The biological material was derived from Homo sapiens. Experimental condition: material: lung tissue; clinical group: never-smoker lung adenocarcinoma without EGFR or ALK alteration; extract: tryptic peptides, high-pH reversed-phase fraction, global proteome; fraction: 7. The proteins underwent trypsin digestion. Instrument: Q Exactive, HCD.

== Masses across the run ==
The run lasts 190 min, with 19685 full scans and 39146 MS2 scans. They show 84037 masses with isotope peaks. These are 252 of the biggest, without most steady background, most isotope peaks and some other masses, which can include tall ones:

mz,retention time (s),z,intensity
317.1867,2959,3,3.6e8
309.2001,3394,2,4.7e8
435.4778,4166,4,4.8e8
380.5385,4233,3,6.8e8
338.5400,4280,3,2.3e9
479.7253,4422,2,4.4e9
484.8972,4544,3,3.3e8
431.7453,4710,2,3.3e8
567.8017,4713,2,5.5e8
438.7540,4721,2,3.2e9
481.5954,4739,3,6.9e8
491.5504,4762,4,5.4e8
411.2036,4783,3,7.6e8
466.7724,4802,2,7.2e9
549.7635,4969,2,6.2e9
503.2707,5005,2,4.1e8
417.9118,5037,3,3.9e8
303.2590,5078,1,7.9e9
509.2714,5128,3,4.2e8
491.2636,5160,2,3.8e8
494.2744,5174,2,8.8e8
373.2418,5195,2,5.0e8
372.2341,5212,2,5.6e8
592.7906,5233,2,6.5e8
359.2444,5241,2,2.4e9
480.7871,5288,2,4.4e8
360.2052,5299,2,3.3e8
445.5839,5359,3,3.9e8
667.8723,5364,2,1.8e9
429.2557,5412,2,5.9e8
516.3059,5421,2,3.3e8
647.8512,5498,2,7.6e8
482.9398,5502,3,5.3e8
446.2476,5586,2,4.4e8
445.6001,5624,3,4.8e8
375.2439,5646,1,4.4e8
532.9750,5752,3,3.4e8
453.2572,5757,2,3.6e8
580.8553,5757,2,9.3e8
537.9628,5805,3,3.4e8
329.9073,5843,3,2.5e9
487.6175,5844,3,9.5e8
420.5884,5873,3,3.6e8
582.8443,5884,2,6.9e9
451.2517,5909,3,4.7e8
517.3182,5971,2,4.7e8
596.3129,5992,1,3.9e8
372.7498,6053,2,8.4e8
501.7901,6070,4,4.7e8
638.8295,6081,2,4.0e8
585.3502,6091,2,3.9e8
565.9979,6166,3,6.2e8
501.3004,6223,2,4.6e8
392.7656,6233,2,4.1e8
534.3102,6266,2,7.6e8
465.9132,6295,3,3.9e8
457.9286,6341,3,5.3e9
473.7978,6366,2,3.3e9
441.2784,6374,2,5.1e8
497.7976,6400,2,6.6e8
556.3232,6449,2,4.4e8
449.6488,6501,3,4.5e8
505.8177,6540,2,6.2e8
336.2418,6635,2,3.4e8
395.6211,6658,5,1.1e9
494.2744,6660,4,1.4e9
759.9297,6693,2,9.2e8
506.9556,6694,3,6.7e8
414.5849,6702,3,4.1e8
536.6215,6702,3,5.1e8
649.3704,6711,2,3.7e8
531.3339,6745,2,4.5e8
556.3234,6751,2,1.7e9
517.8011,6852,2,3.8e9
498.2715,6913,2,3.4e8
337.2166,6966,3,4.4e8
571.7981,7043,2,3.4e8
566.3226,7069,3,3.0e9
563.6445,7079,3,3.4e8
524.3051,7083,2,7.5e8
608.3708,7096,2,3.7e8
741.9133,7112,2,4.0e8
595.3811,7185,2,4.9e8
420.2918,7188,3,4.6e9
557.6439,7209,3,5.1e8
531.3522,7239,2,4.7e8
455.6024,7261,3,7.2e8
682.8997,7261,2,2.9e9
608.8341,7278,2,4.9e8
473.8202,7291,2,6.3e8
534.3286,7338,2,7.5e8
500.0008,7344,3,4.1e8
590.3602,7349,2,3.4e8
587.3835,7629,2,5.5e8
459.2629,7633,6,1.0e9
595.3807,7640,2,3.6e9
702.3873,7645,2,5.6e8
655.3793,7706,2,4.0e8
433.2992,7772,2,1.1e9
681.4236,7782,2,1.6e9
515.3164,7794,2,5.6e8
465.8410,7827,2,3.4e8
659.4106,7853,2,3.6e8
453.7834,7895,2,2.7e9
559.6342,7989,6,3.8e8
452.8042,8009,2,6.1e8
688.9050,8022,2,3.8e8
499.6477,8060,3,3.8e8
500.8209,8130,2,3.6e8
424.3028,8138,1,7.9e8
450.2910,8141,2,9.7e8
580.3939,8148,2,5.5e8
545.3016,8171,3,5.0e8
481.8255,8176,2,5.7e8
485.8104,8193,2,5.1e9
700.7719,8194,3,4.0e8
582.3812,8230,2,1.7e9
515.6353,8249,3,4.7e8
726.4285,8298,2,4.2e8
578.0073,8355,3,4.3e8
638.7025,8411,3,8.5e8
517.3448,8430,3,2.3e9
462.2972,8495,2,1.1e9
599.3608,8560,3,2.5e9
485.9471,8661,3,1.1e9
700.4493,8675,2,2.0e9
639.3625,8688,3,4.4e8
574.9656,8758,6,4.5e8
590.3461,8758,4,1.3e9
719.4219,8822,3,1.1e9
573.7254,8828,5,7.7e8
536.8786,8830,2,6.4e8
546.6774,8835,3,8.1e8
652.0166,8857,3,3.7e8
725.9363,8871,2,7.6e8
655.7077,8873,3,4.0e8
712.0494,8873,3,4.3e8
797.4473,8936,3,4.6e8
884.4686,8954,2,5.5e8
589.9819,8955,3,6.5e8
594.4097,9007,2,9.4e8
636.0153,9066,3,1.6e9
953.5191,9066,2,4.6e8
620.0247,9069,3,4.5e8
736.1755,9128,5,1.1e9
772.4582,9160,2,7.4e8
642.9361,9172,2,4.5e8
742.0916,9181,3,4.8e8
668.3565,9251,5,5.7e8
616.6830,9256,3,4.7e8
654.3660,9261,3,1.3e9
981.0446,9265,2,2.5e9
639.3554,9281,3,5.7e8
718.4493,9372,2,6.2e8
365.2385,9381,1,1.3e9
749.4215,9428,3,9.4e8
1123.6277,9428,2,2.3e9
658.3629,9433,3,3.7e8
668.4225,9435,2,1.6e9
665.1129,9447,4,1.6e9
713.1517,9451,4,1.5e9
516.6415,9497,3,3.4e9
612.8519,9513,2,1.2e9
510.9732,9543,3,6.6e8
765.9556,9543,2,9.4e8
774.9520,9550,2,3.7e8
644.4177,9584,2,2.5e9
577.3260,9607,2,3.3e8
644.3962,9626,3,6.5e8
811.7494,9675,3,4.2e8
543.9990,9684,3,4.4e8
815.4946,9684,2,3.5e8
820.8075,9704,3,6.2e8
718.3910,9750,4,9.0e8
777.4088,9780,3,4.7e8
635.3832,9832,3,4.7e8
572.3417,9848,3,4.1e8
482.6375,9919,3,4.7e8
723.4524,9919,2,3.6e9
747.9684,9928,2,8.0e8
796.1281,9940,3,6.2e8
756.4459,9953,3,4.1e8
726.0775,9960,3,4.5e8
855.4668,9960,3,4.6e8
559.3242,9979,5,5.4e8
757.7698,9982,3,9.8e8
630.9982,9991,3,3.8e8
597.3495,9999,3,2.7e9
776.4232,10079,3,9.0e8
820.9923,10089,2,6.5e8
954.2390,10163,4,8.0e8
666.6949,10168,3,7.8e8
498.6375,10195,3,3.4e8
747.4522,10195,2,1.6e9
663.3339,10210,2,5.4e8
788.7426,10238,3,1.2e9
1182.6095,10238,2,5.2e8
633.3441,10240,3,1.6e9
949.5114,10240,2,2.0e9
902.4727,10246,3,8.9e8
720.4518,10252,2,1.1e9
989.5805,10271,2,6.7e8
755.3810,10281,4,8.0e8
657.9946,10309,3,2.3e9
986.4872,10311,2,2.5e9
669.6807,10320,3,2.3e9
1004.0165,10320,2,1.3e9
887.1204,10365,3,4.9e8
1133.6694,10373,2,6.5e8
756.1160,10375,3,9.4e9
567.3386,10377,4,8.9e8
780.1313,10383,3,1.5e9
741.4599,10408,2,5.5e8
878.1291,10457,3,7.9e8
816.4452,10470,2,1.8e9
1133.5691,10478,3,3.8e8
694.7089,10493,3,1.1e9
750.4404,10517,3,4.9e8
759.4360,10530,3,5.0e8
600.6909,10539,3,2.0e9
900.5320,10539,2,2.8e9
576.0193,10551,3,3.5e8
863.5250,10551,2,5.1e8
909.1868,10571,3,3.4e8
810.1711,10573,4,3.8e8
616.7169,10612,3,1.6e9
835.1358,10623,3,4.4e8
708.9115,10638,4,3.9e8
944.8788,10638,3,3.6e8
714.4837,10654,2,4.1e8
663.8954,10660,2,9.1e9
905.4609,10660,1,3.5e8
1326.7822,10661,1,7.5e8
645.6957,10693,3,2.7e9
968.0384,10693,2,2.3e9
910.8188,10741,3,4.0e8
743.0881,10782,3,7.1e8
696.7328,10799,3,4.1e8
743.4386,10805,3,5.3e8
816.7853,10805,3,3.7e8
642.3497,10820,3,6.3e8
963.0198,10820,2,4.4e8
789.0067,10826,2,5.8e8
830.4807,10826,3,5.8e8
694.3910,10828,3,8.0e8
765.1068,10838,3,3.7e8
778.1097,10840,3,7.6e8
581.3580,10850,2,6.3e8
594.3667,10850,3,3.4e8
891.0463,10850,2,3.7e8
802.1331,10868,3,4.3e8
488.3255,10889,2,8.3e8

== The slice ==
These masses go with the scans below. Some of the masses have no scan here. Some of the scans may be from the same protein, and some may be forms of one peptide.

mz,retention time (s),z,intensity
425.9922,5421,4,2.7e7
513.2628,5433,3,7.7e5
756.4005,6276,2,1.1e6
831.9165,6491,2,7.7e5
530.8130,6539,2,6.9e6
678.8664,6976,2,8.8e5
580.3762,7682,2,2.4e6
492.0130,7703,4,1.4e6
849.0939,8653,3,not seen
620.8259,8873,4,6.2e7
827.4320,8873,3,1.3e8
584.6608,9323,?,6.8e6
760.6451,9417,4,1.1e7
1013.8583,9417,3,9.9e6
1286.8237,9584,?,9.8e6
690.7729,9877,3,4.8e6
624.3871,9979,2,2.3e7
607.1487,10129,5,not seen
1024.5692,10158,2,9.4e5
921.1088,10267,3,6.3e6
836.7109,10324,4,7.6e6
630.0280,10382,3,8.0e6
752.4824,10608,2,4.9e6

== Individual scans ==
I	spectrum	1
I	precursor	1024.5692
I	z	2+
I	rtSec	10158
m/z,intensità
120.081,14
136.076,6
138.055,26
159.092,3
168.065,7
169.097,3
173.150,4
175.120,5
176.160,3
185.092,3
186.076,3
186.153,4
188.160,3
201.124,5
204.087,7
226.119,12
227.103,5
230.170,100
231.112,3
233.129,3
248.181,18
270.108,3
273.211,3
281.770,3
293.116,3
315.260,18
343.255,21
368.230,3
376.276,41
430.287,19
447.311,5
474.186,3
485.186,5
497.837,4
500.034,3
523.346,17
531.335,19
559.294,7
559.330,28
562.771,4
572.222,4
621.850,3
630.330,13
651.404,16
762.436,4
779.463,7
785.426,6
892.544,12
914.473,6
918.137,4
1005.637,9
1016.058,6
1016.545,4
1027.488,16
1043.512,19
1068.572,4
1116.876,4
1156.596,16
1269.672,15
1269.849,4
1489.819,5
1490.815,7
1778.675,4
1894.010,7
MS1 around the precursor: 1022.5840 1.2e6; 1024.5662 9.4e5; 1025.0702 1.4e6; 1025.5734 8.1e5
Match: [TMT6plex]-LSEPEEELLQQFK[TMT6plex]
Estimated probability: 0.99
Lower-ranked matches: nothing close
Assigned peaks:
120.08	imm. F
227.10	int. EP
230.17	whole tag
315.26	a1
343.26	b1
376.28	y1
430.29	b2
485.19	int. EPEE
523.35	y2
531.34	a3
559.33	b3
651.40	y3
762.44	y4-NH3
779.46	y4
785.43	b5
892.54	y5
914.47	b6
1005.64	y6
1016.06	precursor-NH3++
1043.51	b7
1156.60	b8
1269.67	b9
1489.82	y10
1490.82	y10 13C

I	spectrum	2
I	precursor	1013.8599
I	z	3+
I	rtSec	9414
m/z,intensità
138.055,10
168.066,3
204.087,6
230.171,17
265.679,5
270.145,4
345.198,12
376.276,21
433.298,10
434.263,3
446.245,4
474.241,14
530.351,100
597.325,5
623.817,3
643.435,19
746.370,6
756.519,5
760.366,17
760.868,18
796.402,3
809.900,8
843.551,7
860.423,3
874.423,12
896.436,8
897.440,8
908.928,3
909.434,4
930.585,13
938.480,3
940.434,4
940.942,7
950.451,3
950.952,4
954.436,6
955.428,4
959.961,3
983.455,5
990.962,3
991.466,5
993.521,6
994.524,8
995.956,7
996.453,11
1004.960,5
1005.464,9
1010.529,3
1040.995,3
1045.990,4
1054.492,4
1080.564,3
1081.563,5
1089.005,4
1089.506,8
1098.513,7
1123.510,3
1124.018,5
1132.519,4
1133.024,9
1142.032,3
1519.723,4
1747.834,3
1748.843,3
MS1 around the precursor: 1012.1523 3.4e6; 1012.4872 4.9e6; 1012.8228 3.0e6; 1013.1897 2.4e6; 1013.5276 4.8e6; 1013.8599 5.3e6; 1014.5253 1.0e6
Match: [TMT6plex]-DEPREVYQGSEVEC[Carbamidomethyl]TVSSLLPGK[TMT6plex] as its M+2 isotope
Estimated probability: 0.99
Lower-ranked matches: nothing close
Assigned peaks:
230.17	whole tag
265.68	y3++
345.20	b1
376.28	y1
433.30	y2
446.25	a2
474.24	b2
530.35	y3
623.82	b8++
643.44	y4
756.52	y5
760.37	b11++
760.87	b11++ 13C
809.90	b12++
843.55	y6
874.42	b13++
930.59	y7
938.48	b6-NH3
954.44	b14++
995.96	b15-H2O++
996.45	b15-NH3++
1004.96	b15++
1005.46	b15++ 13C
1045.99	b16-NH3++
1054.49	b16++
1089.01	b17-H2O++
1089.51	b17-NH3++
1132.52	b18-H2O++
1133.02	b18-NH3++
1519.72	b11
1747.83	b13
1748.84	b13 13C

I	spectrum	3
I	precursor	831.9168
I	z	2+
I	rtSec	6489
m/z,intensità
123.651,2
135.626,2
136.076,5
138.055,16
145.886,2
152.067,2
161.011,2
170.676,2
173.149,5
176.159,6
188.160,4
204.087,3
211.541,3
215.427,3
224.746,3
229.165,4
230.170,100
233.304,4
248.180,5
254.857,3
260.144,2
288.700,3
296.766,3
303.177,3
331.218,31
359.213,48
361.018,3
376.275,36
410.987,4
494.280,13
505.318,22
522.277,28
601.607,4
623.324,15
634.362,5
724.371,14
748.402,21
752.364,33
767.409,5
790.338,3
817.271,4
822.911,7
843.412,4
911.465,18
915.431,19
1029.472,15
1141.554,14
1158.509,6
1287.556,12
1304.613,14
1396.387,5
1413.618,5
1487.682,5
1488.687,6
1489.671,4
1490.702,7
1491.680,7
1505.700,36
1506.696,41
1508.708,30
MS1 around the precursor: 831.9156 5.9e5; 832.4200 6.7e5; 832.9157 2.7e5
Match: [TMT6plex]-EYTEYNEEK[TMT6plex]
Estimated probability: 0.99
Lower-ranked matches: nothing close
Assigned peaks:
136.08	imm. Y
230.17	whole tag
331.22	a1
359.21	b1
376.28	y1
494.28	a2
505.32	y2
522.28	b2
623.32	b3
634.36	y3
724.37	a4
748.40	y4
752.36	b4
822.91	precursor-H2O++
911.47	y5
915.43	b5
1029.47	b6
1141.55	y7
1158.51	b7
1287.56	b8
1304.61	y8

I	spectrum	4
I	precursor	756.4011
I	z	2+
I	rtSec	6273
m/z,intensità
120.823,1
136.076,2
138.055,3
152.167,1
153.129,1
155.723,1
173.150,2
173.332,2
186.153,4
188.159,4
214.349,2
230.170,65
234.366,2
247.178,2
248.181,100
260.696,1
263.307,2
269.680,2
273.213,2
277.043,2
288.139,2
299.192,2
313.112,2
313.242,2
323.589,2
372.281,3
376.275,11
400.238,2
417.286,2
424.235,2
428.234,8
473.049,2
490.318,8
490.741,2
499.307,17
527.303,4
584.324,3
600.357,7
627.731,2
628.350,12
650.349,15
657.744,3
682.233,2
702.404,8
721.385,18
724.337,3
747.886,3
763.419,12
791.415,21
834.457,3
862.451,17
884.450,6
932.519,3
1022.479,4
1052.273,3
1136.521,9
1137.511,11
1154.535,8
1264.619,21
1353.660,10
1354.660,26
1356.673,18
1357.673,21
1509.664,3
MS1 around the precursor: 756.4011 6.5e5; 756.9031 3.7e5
Match: [TMT6plex]-Q[Ammonia-loss]SVTYAC[Carbamidomethyl]NK[TMT6plex]
Estimated probability: 0.75
Lower-ranked matches: nothing close
Assigned peaks:
136.08	imm. Y
230.17	whole tag
376.28	y1
400.24	a2
428.23	b2
490.32	y2
499.31	a3
527.30	b3
600.36	a4
628.35	b4
650.35	y3
721.39	y4
747.89	precursor-NH3++
763.42	a5
791.42	b5
834.46	a6
862.45	b6
884.45	y5
1022.48	b7
1136.52	b8

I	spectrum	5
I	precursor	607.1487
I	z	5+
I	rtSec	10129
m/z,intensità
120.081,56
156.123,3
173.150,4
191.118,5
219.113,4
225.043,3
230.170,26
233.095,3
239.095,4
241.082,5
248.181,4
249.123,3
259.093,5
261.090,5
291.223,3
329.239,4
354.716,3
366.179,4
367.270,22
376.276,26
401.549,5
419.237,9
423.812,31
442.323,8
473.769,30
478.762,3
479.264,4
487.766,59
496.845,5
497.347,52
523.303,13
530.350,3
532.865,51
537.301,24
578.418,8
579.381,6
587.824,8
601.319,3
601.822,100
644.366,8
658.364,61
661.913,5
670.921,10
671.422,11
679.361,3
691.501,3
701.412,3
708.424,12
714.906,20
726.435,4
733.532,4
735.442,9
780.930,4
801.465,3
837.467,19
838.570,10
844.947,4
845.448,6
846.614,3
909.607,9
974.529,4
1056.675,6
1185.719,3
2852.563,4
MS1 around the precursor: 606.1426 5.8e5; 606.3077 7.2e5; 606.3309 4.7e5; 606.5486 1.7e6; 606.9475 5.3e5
Match: [TMT6plex]-VLHEEHVELLMEEFAFLK[TMT6plex]K[TMT6plex] as its M+3 isotope
Estimated probability: 0.99
Lower-ranked matches: nothing close
Assigned peaks:
120.08	imm. F
191.12	int. FA-CO
219.11	int. FA
230.17	whole tag
233.10	int. ME-CO
241.08	int. EE-H2O
259.09	int. EE
261.09	int. ME
329.24	b1
354.72	b4++
366.18	int. EHV
367.27	y2++
376.28	y1
401.55	b8+++
419.24	b5++
423.81	y3++
442.32	b2
478.76	b6-H2O++
479.26	int. HVEL
487.77	b6++
497.35	y4++
532.87	y5++
537.30	b7++
579.38	b3
601.82	b8++
658.36	b9++
661.91	y7-H2O++
670.92	y7++
671.42	y7++ 13C
708.42	b4
714.91	b10++
726.44	y8-H2O++
733.53	y2
735.44	y8++
837.47	b5
844.95	b12++
845.45	b12++ 13C
846.61	y3
974.53	b6

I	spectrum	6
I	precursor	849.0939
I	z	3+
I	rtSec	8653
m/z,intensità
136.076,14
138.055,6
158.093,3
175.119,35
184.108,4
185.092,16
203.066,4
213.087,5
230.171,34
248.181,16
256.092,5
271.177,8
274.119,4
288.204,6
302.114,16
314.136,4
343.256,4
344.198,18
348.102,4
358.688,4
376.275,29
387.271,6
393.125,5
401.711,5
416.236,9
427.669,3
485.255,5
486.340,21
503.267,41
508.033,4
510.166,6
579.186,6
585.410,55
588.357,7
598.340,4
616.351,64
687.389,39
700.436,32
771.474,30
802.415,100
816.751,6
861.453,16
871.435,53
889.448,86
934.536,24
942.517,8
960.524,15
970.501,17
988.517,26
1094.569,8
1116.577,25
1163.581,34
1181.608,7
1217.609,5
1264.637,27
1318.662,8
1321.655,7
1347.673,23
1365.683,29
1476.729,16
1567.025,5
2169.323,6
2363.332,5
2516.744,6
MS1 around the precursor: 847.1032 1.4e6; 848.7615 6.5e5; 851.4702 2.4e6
Match: [TMT6plex]-GESLADSVQTM[Oxidation]SC[Carbamidomethyl]YADVVVLR
Estimated probability: 0.90
Lower-ranked matches: nothing close
Assigned peaks:
136.08	imm. Y
158.09	y1-NH3
175.12	y1
203.07	int. DS
230.17	whole tag
271.18	y2-NH3
288.20	y2
387.27	y3
416.24	b2
485.26	b3-H2O
486.34	y4
503.27	b3
510.17	int. C[Carbamidomethyl]YAD
585.41	y5
588.36	a4
598.34	b4-H2O
616.35	b4
687.39	b5
700.44	y6
771.47	y7
802.42	b6
861.45	a7
871.44	b7-H2O
889.45	b7
934.54	y8
960.52	a8
970.50	b8-H2O
988.52	b8
1094.57	y9
1116.58	b9
1163.58	y10-H2O
1181.61	y10
1264.64	y11-CH4SO
1365.68	y12-CH4SO

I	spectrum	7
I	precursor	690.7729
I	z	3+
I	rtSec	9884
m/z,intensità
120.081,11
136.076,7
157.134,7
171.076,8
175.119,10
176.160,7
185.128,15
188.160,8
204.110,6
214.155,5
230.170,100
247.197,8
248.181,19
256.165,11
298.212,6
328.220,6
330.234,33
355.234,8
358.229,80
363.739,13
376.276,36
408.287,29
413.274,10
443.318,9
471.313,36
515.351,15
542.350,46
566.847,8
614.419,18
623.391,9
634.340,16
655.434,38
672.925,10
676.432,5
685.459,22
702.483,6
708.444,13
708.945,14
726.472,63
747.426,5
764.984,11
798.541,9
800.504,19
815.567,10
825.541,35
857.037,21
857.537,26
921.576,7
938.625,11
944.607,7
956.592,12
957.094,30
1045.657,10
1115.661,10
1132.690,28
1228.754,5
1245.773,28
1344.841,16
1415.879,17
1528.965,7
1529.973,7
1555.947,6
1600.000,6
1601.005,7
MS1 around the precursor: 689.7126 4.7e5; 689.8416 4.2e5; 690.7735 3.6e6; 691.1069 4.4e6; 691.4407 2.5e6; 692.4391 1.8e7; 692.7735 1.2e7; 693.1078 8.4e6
Match: [TMT6plex]-QIALAVLSTELAVRK[TMT6plex]
Estimated probability: 0.99
Lower-ranked matches: nothing close
Assigned peaks:
157.13	int. IA-CO
185.13	int. IA
230.17	whole tag
256.17	int. ALA
298.21	int. IAL
330.23	a1
355.23	int. ALAV
358.23	b1
376.28	y1
408.29	y5++
443.32	a2
471.31	b2
515.35	y2-NH3
542.35	b3
566.85	y8++
614.42	y3-NH3
623.39	y9++
655.43	b4
672.93	y10++
685.46	y4-NH3
702.48	y4
708.44	y11++
708.95	y11++ 13C
726.47	b5
764.98	y12++
798.54	y5-NH3
800.50	y13++
815.57	y5
825.54	b6
938.63	b7
944.61	y6
1045.66	y7
1115.66	y8-NH3
1132.69	y8
1228.75	y9-NH3
1245.77	y9
1344.84	y10
1415.88	y11
1528.97	y12
1529.97	y12 13C
1600.00	y13
1601.01	y13 13C

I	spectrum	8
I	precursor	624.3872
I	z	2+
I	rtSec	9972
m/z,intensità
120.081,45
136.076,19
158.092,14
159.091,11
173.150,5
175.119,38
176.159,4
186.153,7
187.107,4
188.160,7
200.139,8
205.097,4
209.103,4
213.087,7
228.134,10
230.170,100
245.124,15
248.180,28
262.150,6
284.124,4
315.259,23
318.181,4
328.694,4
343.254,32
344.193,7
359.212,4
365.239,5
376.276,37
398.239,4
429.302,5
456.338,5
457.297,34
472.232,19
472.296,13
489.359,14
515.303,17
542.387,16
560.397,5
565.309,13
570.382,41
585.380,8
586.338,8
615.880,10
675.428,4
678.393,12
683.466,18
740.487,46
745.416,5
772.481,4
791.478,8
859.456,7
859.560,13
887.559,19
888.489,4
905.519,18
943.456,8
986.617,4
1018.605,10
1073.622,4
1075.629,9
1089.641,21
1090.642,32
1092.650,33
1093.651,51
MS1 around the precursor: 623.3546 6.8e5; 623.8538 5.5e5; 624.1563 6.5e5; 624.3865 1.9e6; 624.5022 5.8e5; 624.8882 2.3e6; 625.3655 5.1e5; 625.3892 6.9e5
Match: [TMT6plex]-LNLIGFVSR
Estimated probability: 0.99
Lower-ranked matches: nothing close
Assigned peaks:
120.08	imm. F
158.09	y1-NH3
175.12	y1
187.11	int. VS
200.14	int. NL-CO
205.10	int. GF
228.13	int. NL
230.17	whole tag
245.12	y2-NH3
262.15	y2
315.26	a1
318.18	int. IGF
343.25	b1
344.19	y3-NH3
398.24	int. NLIG
429.30	a2
457.30	b2
542.39	a3
565.31	y5
570.38	b3
615.88	precursor-NH3++
678.39	y6
683.47	b4
740.49	b5
791.48	y7
859.56	a6
887.56	b6
888.49	y8-NH3
905.52	y8
986.62	b7

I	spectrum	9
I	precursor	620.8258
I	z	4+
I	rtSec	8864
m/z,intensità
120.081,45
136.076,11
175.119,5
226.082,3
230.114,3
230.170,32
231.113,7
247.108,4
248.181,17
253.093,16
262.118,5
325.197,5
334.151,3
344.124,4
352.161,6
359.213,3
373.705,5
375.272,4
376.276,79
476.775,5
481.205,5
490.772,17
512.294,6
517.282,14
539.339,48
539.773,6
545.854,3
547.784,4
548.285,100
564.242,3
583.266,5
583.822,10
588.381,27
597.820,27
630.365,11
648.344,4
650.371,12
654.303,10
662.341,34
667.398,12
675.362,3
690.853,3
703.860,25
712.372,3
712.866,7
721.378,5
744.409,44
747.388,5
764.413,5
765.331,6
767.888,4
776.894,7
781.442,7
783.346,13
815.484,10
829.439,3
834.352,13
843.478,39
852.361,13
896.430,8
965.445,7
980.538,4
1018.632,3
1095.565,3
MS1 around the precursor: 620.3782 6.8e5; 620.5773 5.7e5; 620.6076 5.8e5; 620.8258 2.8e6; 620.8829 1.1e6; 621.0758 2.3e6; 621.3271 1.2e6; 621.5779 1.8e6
Match: [TMT6plex]-EGTINVHDVETQFNQYK[TMT6plex]
Estimated probability: 0.99
Lower-ranked matches: nothing close
Assigned peaks:
120.08	imm. F
136.08	imm. Y
230.11	int. TQ
230.17	whole tag
253.09	int. HD
262.12	int. FN
352.16	int. VHD
359.21	b1
376.28	y1
481.21	int. HDVE
490.77	b7++
517.28	b3
539.34	y2
539.77	b8-NH3++
548.29	b8++
597.82	b9++
630.37	b4
650.37	y3-NH3
662.34	b10++
667.40	y3
703.86	b11-H2O++
712.87	b11++
744.41	b5
764.41	y4-NH3
767.89	b12-H2O++
776.89	b12++
781.44	y4
815.48	a6
843.48	b6
980.54	b7
1095.57	b8

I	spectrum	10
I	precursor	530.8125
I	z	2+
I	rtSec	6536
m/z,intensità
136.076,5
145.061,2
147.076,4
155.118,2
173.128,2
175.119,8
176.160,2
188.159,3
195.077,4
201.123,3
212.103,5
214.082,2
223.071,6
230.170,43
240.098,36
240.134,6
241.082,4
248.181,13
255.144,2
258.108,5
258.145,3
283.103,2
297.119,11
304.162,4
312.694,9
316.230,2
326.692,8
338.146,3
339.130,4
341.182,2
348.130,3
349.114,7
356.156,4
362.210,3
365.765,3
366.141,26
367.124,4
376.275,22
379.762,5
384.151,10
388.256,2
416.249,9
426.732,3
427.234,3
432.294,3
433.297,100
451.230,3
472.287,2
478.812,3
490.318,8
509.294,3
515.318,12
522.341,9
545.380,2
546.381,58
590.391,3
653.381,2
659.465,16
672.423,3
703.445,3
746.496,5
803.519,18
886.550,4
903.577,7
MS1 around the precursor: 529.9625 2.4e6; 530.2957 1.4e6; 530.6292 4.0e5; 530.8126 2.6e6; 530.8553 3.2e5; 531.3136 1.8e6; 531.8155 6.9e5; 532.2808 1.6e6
Match: EQGSLLGK[TMT6plex]
Estimated probability: 0.99
Lower-ranked matches: nothing close
Assigned peaks:
145.06	int. GS
173.13	int. SL-CO
201.12	int. SL
230.17	whole tag
240.10	b2-H2O
240.13	int. GSL-H2O
241.08	b2-NH3
258.11	b2
258.15	int. GSL
297.12	b3-H2O
376.28	y1
384.15	b4-H2O
433.30	y2
546.38	y3
659.47	y4
746.50	y5
803.52	y6

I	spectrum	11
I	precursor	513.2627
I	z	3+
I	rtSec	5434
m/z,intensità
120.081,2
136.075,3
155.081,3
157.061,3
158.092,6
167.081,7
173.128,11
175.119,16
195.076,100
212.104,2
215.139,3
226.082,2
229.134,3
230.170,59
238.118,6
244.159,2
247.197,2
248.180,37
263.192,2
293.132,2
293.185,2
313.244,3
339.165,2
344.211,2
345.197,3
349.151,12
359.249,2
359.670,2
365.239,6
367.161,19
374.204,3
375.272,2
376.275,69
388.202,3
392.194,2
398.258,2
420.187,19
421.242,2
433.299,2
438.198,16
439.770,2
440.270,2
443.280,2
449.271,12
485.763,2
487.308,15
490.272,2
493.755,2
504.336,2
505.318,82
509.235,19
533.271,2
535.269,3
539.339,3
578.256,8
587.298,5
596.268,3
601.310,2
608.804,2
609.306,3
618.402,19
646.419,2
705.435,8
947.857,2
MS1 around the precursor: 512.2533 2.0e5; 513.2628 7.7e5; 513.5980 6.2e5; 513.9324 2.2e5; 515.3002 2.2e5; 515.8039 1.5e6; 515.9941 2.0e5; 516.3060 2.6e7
Match: no confident match

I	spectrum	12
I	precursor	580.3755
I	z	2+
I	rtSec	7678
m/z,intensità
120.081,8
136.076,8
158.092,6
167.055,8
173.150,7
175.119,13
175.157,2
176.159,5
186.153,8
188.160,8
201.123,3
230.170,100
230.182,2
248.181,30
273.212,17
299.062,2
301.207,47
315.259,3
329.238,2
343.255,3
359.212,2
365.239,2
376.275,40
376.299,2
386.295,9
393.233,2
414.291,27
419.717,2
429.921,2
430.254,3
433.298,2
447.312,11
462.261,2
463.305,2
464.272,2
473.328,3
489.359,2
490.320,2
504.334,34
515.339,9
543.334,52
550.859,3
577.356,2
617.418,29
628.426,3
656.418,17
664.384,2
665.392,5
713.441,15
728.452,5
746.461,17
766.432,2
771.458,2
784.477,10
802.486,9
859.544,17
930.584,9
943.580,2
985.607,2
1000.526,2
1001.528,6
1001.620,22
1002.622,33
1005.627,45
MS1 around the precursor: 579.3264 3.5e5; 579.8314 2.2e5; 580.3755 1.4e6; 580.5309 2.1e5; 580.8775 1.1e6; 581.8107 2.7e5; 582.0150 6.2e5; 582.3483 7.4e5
Match: [TMT6plex]-ALELGAK[TMT6plex]
Estimated probability: 0.85
Lower-ranked matches: [TMT6plex]-ALEIGAK[TMT6plex] 0.10
These differ only by I and L, which have the same mass.
Assigned peaks (first sequence):
230.17	whole tag
273.21	a1
301.21	b1
376.28	y1
386.30	a2
414.29	b2
447.31	y2
504.33	y3
515.34	a3
543.33	b3
617.42	y4
628.43	a4
656.42	b4
713.44	b5
728.45	y5-H2O
746.46	y5
784.48	b6
859.54	y6

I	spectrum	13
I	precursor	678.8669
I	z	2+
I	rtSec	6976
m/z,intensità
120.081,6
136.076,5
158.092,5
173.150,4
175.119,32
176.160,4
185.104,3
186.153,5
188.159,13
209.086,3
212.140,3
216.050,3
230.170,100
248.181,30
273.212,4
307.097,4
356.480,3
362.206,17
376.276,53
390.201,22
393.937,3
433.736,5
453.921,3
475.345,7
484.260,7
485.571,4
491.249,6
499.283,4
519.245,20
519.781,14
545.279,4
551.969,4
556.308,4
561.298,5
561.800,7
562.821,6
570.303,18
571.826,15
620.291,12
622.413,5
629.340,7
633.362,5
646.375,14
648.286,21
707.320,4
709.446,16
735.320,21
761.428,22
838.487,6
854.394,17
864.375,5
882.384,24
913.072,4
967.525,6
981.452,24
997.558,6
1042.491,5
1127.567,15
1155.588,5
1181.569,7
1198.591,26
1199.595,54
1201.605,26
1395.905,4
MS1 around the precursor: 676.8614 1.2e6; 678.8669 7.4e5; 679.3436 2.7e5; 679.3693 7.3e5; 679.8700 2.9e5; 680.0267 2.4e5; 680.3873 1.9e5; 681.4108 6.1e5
Match: [TMT6plex]-C[Carbamidomethyl]EESFVK[TMT6plex]
Estimated probability: 0.99
Lower-ranked matches: nothing close
Assigned peaks:
120.08	imm. F
230.17	whole tag
362.21	a1
376.28	y1
390.20	b1
475.35	y2
491.25	a2
519.25	b2
620.29	a3
622.41	y3
648.29	b3
707.32	a4
709.45	y4
735.32	b4
838.49	y5
854.39	a5
864.38	b5-H2O
882.38	b5
967.53	y6
981.45	b6

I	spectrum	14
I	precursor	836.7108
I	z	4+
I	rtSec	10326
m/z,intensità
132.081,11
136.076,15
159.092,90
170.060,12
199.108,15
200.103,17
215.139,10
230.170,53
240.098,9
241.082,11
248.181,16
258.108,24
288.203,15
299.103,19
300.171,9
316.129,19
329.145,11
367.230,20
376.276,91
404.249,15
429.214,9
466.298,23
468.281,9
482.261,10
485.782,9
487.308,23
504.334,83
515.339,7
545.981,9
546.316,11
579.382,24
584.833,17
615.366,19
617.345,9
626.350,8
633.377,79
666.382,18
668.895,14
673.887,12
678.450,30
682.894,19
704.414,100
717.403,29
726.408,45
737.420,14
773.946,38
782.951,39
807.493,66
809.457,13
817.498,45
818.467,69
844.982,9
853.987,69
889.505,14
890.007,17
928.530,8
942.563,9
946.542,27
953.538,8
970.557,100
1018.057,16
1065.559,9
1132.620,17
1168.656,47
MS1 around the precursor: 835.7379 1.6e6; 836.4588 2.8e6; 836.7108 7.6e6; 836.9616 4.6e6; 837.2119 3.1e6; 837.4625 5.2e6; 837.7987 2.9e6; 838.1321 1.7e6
Match: [TMT6plex]-HVLVEYPM[Oxidation]TLSLAAAQELWELAEQK[TMT6plex]
Estimated probability: 0.90
Lower-ranked matches: nothing close
Assigned peaks:
136.08	imm. Y
159.09	imm. W
200.10	int. AQ
215.14	int. TL
230.17	whole tag
240.10	int. QE-H2O
258.11	int. QE
300.17	int. LW
316.13	int. WE
329.15	int. AQE
367.23	b1
376.28	y1
404.25	b5++
429.21	int. ELW
466.30	b2
485.78	b6++
487.31	y2-NH3
504.33	y2
579.38	b3
615.37	y3-H2O
633.38	y3
678.45	b4
704.41	y4
807.49	b5
817.50	y5
928.53	y6-H2O
942.56	a6
946.54	y6
970.56	b6
1132.62	y7

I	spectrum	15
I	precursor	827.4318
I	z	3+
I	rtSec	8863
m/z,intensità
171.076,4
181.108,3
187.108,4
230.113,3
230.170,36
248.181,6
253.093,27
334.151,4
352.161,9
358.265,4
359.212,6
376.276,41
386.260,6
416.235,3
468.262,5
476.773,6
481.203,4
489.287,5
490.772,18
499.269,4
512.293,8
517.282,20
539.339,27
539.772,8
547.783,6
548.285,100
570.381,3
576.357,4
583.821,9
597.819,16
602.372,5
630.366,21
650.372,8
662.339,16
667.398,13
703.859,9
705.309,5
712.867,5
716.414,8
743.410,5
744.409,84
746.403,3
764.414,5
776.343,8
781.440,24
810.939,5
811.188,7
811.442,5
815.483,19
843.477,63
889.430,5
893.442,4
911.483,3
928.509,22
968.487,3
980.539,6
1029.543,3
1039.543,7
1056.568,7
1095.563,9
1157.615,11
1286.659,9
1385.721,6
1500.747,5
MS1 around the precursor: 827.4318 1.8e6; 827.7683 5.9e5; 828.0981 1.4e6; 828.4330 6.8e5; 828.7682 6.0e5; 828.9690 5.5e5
The same neutral mass as scan 9, in a different charge state and at about the same time. Shared peaks include that scan's b8++, b9++, b10++, b11++, y1, y2, y3 and y4.
Match: [TMT6plex]-EGTINVHDVETQFNQYK[TMT6plex]
Estimated probability: 0.99
Lower-ranked matches: nothing close
Assigned peaks:
230.11	int. TQ
230.17	whole tag
253.09	int. HD
352.16	int. VHD
358.27	y1-H2O
359.21	b1
376.28	y1
416.24	b2
481.20	int. HDVE
489.29	a3
490.77	b7++
499.27	b3-H2O
517.28	b3
539.34	y2
539.77	b8-NH3++
548.29	b8++
597.82	b9++
602.37	a4
630.37	b4
650.37	y3-NH3
662.34	b10++
667.40	y3
703.86	b11-H2O++
712.87	b11++
716.41	a5
744.41	b5
764.41	y4-NH3
781.44	y4
815.48	a6
843.48	b6
911.48	y5-NH3
928.51	y5
980.54	b7
1039.54	y6-NH3
1056.57	y6
1095.56	b8
1157.62	y7
1286.66	y8
1385.72	y9
1500.75	y10

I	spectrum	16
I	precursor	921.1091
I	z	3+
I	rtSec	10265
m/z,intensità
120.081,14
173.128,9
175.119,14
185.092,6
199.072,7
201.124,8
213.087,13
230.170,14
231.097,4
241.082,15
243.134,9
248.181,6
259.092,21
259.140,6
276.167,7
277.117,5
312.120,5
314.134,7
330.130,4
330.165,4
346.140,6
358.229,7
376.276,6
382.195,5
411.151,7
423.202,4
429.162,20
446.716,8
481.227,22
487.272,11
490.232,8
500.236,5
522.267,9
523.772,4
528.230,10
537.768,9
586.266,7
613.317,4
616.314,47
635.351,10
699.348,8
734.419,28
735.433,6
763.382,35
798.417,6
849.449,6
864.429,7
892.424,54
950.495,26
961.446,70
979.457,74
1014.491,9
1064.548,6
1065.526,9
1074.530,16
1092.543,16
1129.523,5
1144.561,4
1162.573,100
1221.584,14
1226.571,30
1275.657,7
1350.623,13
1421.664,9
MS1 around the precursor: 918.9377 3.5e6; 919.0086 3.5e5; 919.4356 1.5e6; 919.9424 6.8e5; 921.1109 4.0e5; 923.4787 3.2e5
Match: [TMT6plex]-QEEFESIEEALPDTDVLYM[Oxidation]TR as its M+1 isotope
Estimated probability: 0.99
Lower-ranked matches: nothing close
Assigned peaks:
120.08	imm. F
173.13	int. SI-CO
175.12	y1
185.09	int. PD-CO
201.12	int. SI
213.09	int. PD
230.17	whole tag
231.10	int. EE-CO
241.08	int. EE-H2O
243.13	int. IE
259.09	int. EE
259.14	y2-NH3
276.17	y2
277.12	int. EF
312.12	int. EEA-H2O
314.13	int. PDT
330.13	int. EEA
330.17	int. ESI
358.23	b1
423.20	y3
429.16	int. PDTD
487.27	b2
522.27	y4-CH4SO
528.23	int. PDTDV
586.27	y4
616.31	b3
635.35	y5-CH4SO
699.35	y5
734.42	y6-CH4SO
763.38	b4
798.42	y6
849.45	y7-CH4SO
864.43	a5
892.42	b5
950.50	y8-CH4SO
961.45	b6-H2O
979.46	b6
1014.49	y8
1064.55	a7
1065.53	y9-CH4SO
1074.53	b7-H2O
1092.54	b7
1129.52	y9
1162.57	y10-CH4SO
1221.58	b8
1226.57	y10
1275.66	y11-CH4SO
1350.62	b9
1421.66	b10

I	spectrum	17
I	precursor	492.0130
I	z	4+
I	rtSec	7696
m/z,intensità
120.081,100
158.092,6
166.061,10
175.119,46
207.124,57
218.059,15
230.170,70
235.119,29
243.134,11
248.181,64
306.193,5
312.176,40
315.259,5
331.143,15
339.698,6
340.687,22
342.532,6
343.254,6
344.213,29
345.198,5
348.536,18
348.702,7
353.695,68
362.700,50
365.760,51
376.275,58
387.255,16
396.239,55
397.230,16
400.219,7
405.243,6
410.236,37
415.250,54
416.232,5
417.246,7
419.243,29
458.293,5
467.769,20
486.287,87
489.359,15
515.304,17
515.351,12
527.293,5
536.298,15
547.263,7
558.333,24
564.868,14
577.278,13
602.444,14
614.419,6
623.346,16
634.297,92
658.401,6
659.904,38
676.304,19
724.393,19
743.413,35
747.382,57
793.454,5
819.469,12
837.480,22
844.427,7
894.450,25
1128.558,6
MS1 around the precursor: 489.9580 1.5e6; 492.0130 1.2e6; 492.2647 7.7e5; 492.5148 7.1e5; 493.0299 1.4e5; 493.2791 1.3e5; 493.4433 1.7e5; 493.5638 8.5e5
Match: [TMT6plex]-NAAHTLPHFLGC[Carbamidomethyl]LER
Estimated probability: 0.99
Lower-ranked matches: nothing close
Assigned peaks:
120.08	imm. F
158.09	y1-NH3
175.12	y1
207.12	int. PH-CO
218.06	int. GC[Carbamidomethyl]
230.17	whole tag
235.12	int. PH
243.13	int. LE
312.18	b4++
331.14	int. LGC[Carbamidomethyl]
344.21	b1
353.70	b5-H2O++
362.70	b5++
387.26	a2
400.22	y3-NH3
410.24	b6-H2O++
415.25	b2
417.25	y3
419.24	b6++
458.29	a3
467.77	b7++
486.29	b3
527.29	b8-H2O++
536.30	b8++
577.28	y4
623.35	b4
634.30	y5
724.39	b5
747.38	y6
819.47	b6-H2O
837.48	b6
894.45	y7
1128.56	y9

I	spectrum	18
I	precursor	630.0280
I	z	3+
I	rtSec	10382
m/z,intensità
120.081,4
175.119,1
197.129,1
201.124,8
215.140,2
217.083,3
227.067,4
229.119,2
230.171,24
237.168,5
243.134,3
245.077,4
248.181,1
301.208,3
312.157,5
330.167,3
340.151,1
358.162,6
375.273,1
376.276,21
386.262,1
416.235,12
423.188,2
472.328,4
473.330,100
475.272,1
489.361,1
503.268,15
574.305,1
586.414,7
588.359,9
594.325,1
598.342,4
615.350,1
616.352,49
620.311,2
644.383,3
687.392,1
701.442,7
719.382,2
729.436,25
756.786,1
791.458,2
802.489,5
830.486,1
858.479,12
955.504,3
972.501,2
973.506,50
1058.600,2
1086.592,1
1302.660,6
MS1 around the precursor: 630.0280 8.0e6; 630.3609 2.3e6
Match: [TMT6plex]-ADSLLEDITDIPK[TMT6plex]
Estimated probability: 0.99
Lower-ranked matches: nothing close
Assigned peaks:
197.13	int. IT-H2O
201.12	int. SL
215.14	int. IT
217.08	int. TD
227.07	int. ED-H2O
229.12	int. DI
230.17	whole tag
237.17	y2++
243.13	int. LE
245.08	int. ED
301.21	b1
312.16	int. DIT-H2O
330.17	int. DIT
340.15	int. LED-H2O
358.16	int. LED
376.28	y1
416.24	b2
473.33	y2
475.27	a3
503.27	b3
586.41	y3
588.36	a4
598.34	b4-H2O
616.35	b4
701.44	y4
729.44	b5
802.49	y5
830.49	a6
858.48	b6
955.50	b7-H2O
973.51	b7
1058.60	a8
1086.59	b8
1302.66	b10

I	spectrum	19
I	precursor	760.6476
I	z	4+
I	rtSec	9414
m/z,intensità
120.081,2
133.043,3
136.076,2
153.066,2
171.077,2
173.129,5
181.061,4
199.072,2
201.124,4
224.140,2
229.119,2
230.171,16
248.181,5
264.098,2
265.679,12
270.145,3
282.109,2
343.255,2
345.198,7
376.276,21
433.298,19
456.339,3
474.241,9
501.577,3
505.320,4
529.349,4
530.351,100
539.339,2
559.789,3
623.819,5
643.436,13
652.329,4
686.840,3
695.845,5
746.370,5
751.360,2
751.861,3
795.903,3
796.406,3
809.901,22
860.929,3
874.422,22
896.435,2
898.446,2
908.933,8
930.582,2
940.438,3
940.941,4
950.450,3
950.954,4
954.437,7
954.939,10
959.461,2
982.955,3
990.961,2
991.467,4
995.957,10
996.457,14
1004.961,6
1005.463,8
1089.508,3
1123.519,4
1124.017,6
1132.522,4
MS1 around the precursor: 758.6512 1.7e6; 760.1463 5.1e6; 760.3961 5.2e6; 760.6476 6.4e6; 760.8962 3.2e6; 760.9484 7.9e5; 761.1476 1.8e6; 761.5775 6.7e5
Match: [TMT6plex]-DEPREVYQGSEVEC[Carbamidomethyl]TVSSLLPGK[TMT6plex] as its M+2 isotope
Estimated probability: 0.99
Lower-ranked matches: nothing close
Assigned peaks:
133.04	imm. C(cam)
136.08	imm. Y
173.13	int. TV-CO
201.12	int. TV
229.12	int. EV
230.17	whole tag
265.68	y3++
345.20	b1
376.28	y1
433.30	y2
474.24	b2
530.35	y3
559.79	b7++
623.82	b8++
643.44	y4
652.33	b9++
686.84	b10-H2O++
695.85	b10++
751.36	b11-H2O++
751.86	b11-H2O++ 13C
809.90	b12++
874.42	b13++
930.58	y7
954.44	b14++
954.94	b14++ 13C
995.96	b15-H2O++
996.46	b15-NH3++
1004.96	b15++
1005.46	b15++ 13C
1089.51	b17-NH3++
1132.52	b18-H2O++

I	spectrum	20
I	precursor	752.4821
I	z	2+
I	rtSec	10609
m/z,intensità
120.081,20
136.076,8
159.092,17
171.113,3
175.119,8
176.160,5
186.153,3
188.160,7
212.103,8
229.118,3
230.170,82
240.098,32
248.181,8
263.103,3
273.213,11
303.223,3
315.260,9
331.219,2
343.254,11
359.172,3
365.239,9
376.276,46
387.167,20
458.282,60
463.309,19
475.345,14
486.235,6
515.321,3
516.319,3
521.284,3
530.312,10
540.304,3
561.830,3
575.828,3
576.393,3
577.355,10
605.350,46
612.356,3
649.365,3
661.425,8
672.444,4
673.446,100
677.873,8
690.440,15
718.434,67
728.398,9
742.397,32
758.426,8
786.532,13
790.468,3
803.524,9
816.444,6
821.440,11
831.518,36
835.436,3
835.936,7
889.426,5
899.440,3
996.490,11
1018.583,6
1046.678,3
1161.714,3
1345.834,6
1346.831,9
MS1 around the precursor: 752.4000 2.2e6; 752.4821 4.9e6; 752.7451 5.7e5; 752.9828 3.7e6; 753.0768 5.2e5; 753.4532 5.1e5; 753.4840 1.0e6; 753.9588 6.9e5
Match: [TMT6plex]-LDFLIPLSK[TMT6plex]
Estimated probability: 0.99
Lower-ranked matches: nothing close
Assigned peaks:
120.08	imm. F
230.17	whole tag
263.10	int. DF
315.26	a1
343.25	b1
376.28	y1
458.28	b2
463.31	y2
576.39	y3
577.36	a3
605.35	b3
673.45	y4
690.44	a4
718.43	b4
786.53	y5
803.52	a5
831.52	b5
1046.68	y7
1161.71	y8

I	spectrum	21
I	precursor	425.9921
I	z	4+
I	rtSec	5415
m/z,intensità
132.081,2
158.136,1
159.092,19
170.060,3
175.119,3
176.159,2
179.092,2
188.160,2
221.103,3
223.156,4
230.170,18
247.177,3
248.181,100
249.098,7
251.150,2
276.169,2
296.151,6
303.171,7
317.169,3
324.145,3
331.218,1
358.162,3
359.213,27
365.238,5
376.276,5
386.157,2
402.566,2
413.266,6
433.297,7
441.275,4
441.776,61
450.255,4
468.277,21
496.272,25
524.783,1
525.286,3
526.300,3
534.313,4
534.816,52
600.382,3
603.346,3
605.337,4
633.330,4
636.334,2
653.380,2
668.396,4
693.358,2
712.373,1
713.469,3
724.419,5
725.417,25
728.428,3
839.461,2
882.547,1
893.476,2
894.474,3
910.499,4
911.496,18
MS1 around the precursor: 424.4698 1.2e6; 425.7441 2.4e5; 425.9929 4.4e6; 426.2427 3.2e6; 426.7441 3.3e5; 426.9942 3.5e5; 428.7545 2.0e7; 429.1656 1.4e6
Match: none found

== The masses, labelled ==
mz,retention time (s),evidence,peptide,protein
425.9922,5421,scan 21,not assigned,-
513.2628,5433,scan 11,not assigned,-
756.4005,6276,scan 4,[TMT6plex]-Q[Ammonia-loss]SVTYAC[Carbamidomethyl]NK[TMT6plex] (uncertain),"CD55, if the peptide is right"
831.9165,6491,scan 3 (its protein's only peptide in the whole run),[TMT6plex]-EYTEYNEEK[TMT6plex],STAMBP (rests on one peptide)
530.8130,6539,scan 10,EQGSLLGK[TMT6plex],CAD
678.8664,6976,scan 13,[TMT6plex]-C[Carbamidomethyl]EESFVK[TMT6plex],CD55 (or a close relative)
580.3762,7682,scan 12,[TMT6plex]-ALELGAK[TMT6plex],XRCC1 (or a close relative)
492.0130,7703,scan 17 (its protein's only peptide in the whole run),[TMT6plex]-NAAHTLPHFLGC[Carbamidomethyl]LER,COLGALT2 (rests on one peptide)
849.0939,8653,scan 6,[TMT6plex]-GESLADSVQTM[Oxidation]SC[Carbamidomethyl]YADVVVLR,CAD
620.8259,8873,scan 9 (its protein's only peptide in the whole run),[TMT6plex]-EGTINVHDVETQFNQYK[TMT6plex],MUC1 (rests on one peptide)
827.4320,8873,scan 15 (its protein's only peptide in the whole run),[TMT6plex]-EGTINVHDVETQFNQYK[TMT6plex],MUC1 (rests on one peptide)
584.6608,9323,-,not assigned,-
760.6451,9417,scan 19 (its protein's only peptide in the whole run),[TMT6plex]-DEPREVYQGSEVEC[Carbamidomethyl]TVSSLLPGK[TMT6plex] as its M+2 isotope,FNDC3A (rests on one peptide)
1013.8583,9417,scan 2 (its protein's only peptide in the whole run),[TMT6plex]-DEPREVYQGSEVEC[Carbamidomethyl]TVSSLLPGK[TMT6plex] as its M+2 isotope,FNDC3A (rests on one peptide)
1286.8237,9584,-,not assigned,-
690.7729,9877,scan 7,[TMT6plex]-QIALAVLSTELAVRK[TMT6plex],CAD
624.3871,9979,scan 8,[TMT6plex]-LNLIGFVSR,BLVRA
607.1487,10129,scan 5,[TMT6plex]-VLHEEHVELLMEEFAFLK[TMT6plex]K[TMT6plex] as its M+3 isotope,BLVRA
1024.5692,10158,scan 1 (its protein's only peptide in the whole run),[TMT6plex]-LSEPEEELLQQFK[TMT6plex],LEMD3 (rests on one peptide)
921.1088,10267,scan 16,[TMT6plex]-QEEFESIEEALPDTDVLYM[Oxidation]TR as its M+1 isotope,CAD
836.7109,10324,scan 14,[TMT6plex]-HVLVEYPM[Oxidation]TLSLAAAQELWELAEQK[TMT6plex],BLVRA
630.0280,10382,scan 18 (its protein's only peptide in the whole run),[TMT6plex]-ADSLLEDITDIPK[TMT6plex],FERMT1 (rests on one peptide)
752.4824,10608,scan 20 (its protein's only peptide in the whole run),[TMT6plex]-LDFLIPLSK[TMT6plex],GCLC (rests on one peptide)

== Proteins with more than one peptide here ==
- Scans 5, 8 and 14: 3 peptides of Biliverdin reductase A (BLVRA, P53004). These scans cover residues 37-45, 93-117 and 120-138 of its 296 residues.
- Scans 6, 7, 10 and 16: 4 peptides of Multifunctional protein CAD (CAD, P27708). These scans cover residues 130-137, 875-889, 2004-2024 and 2126-2146 of its 2225 residues.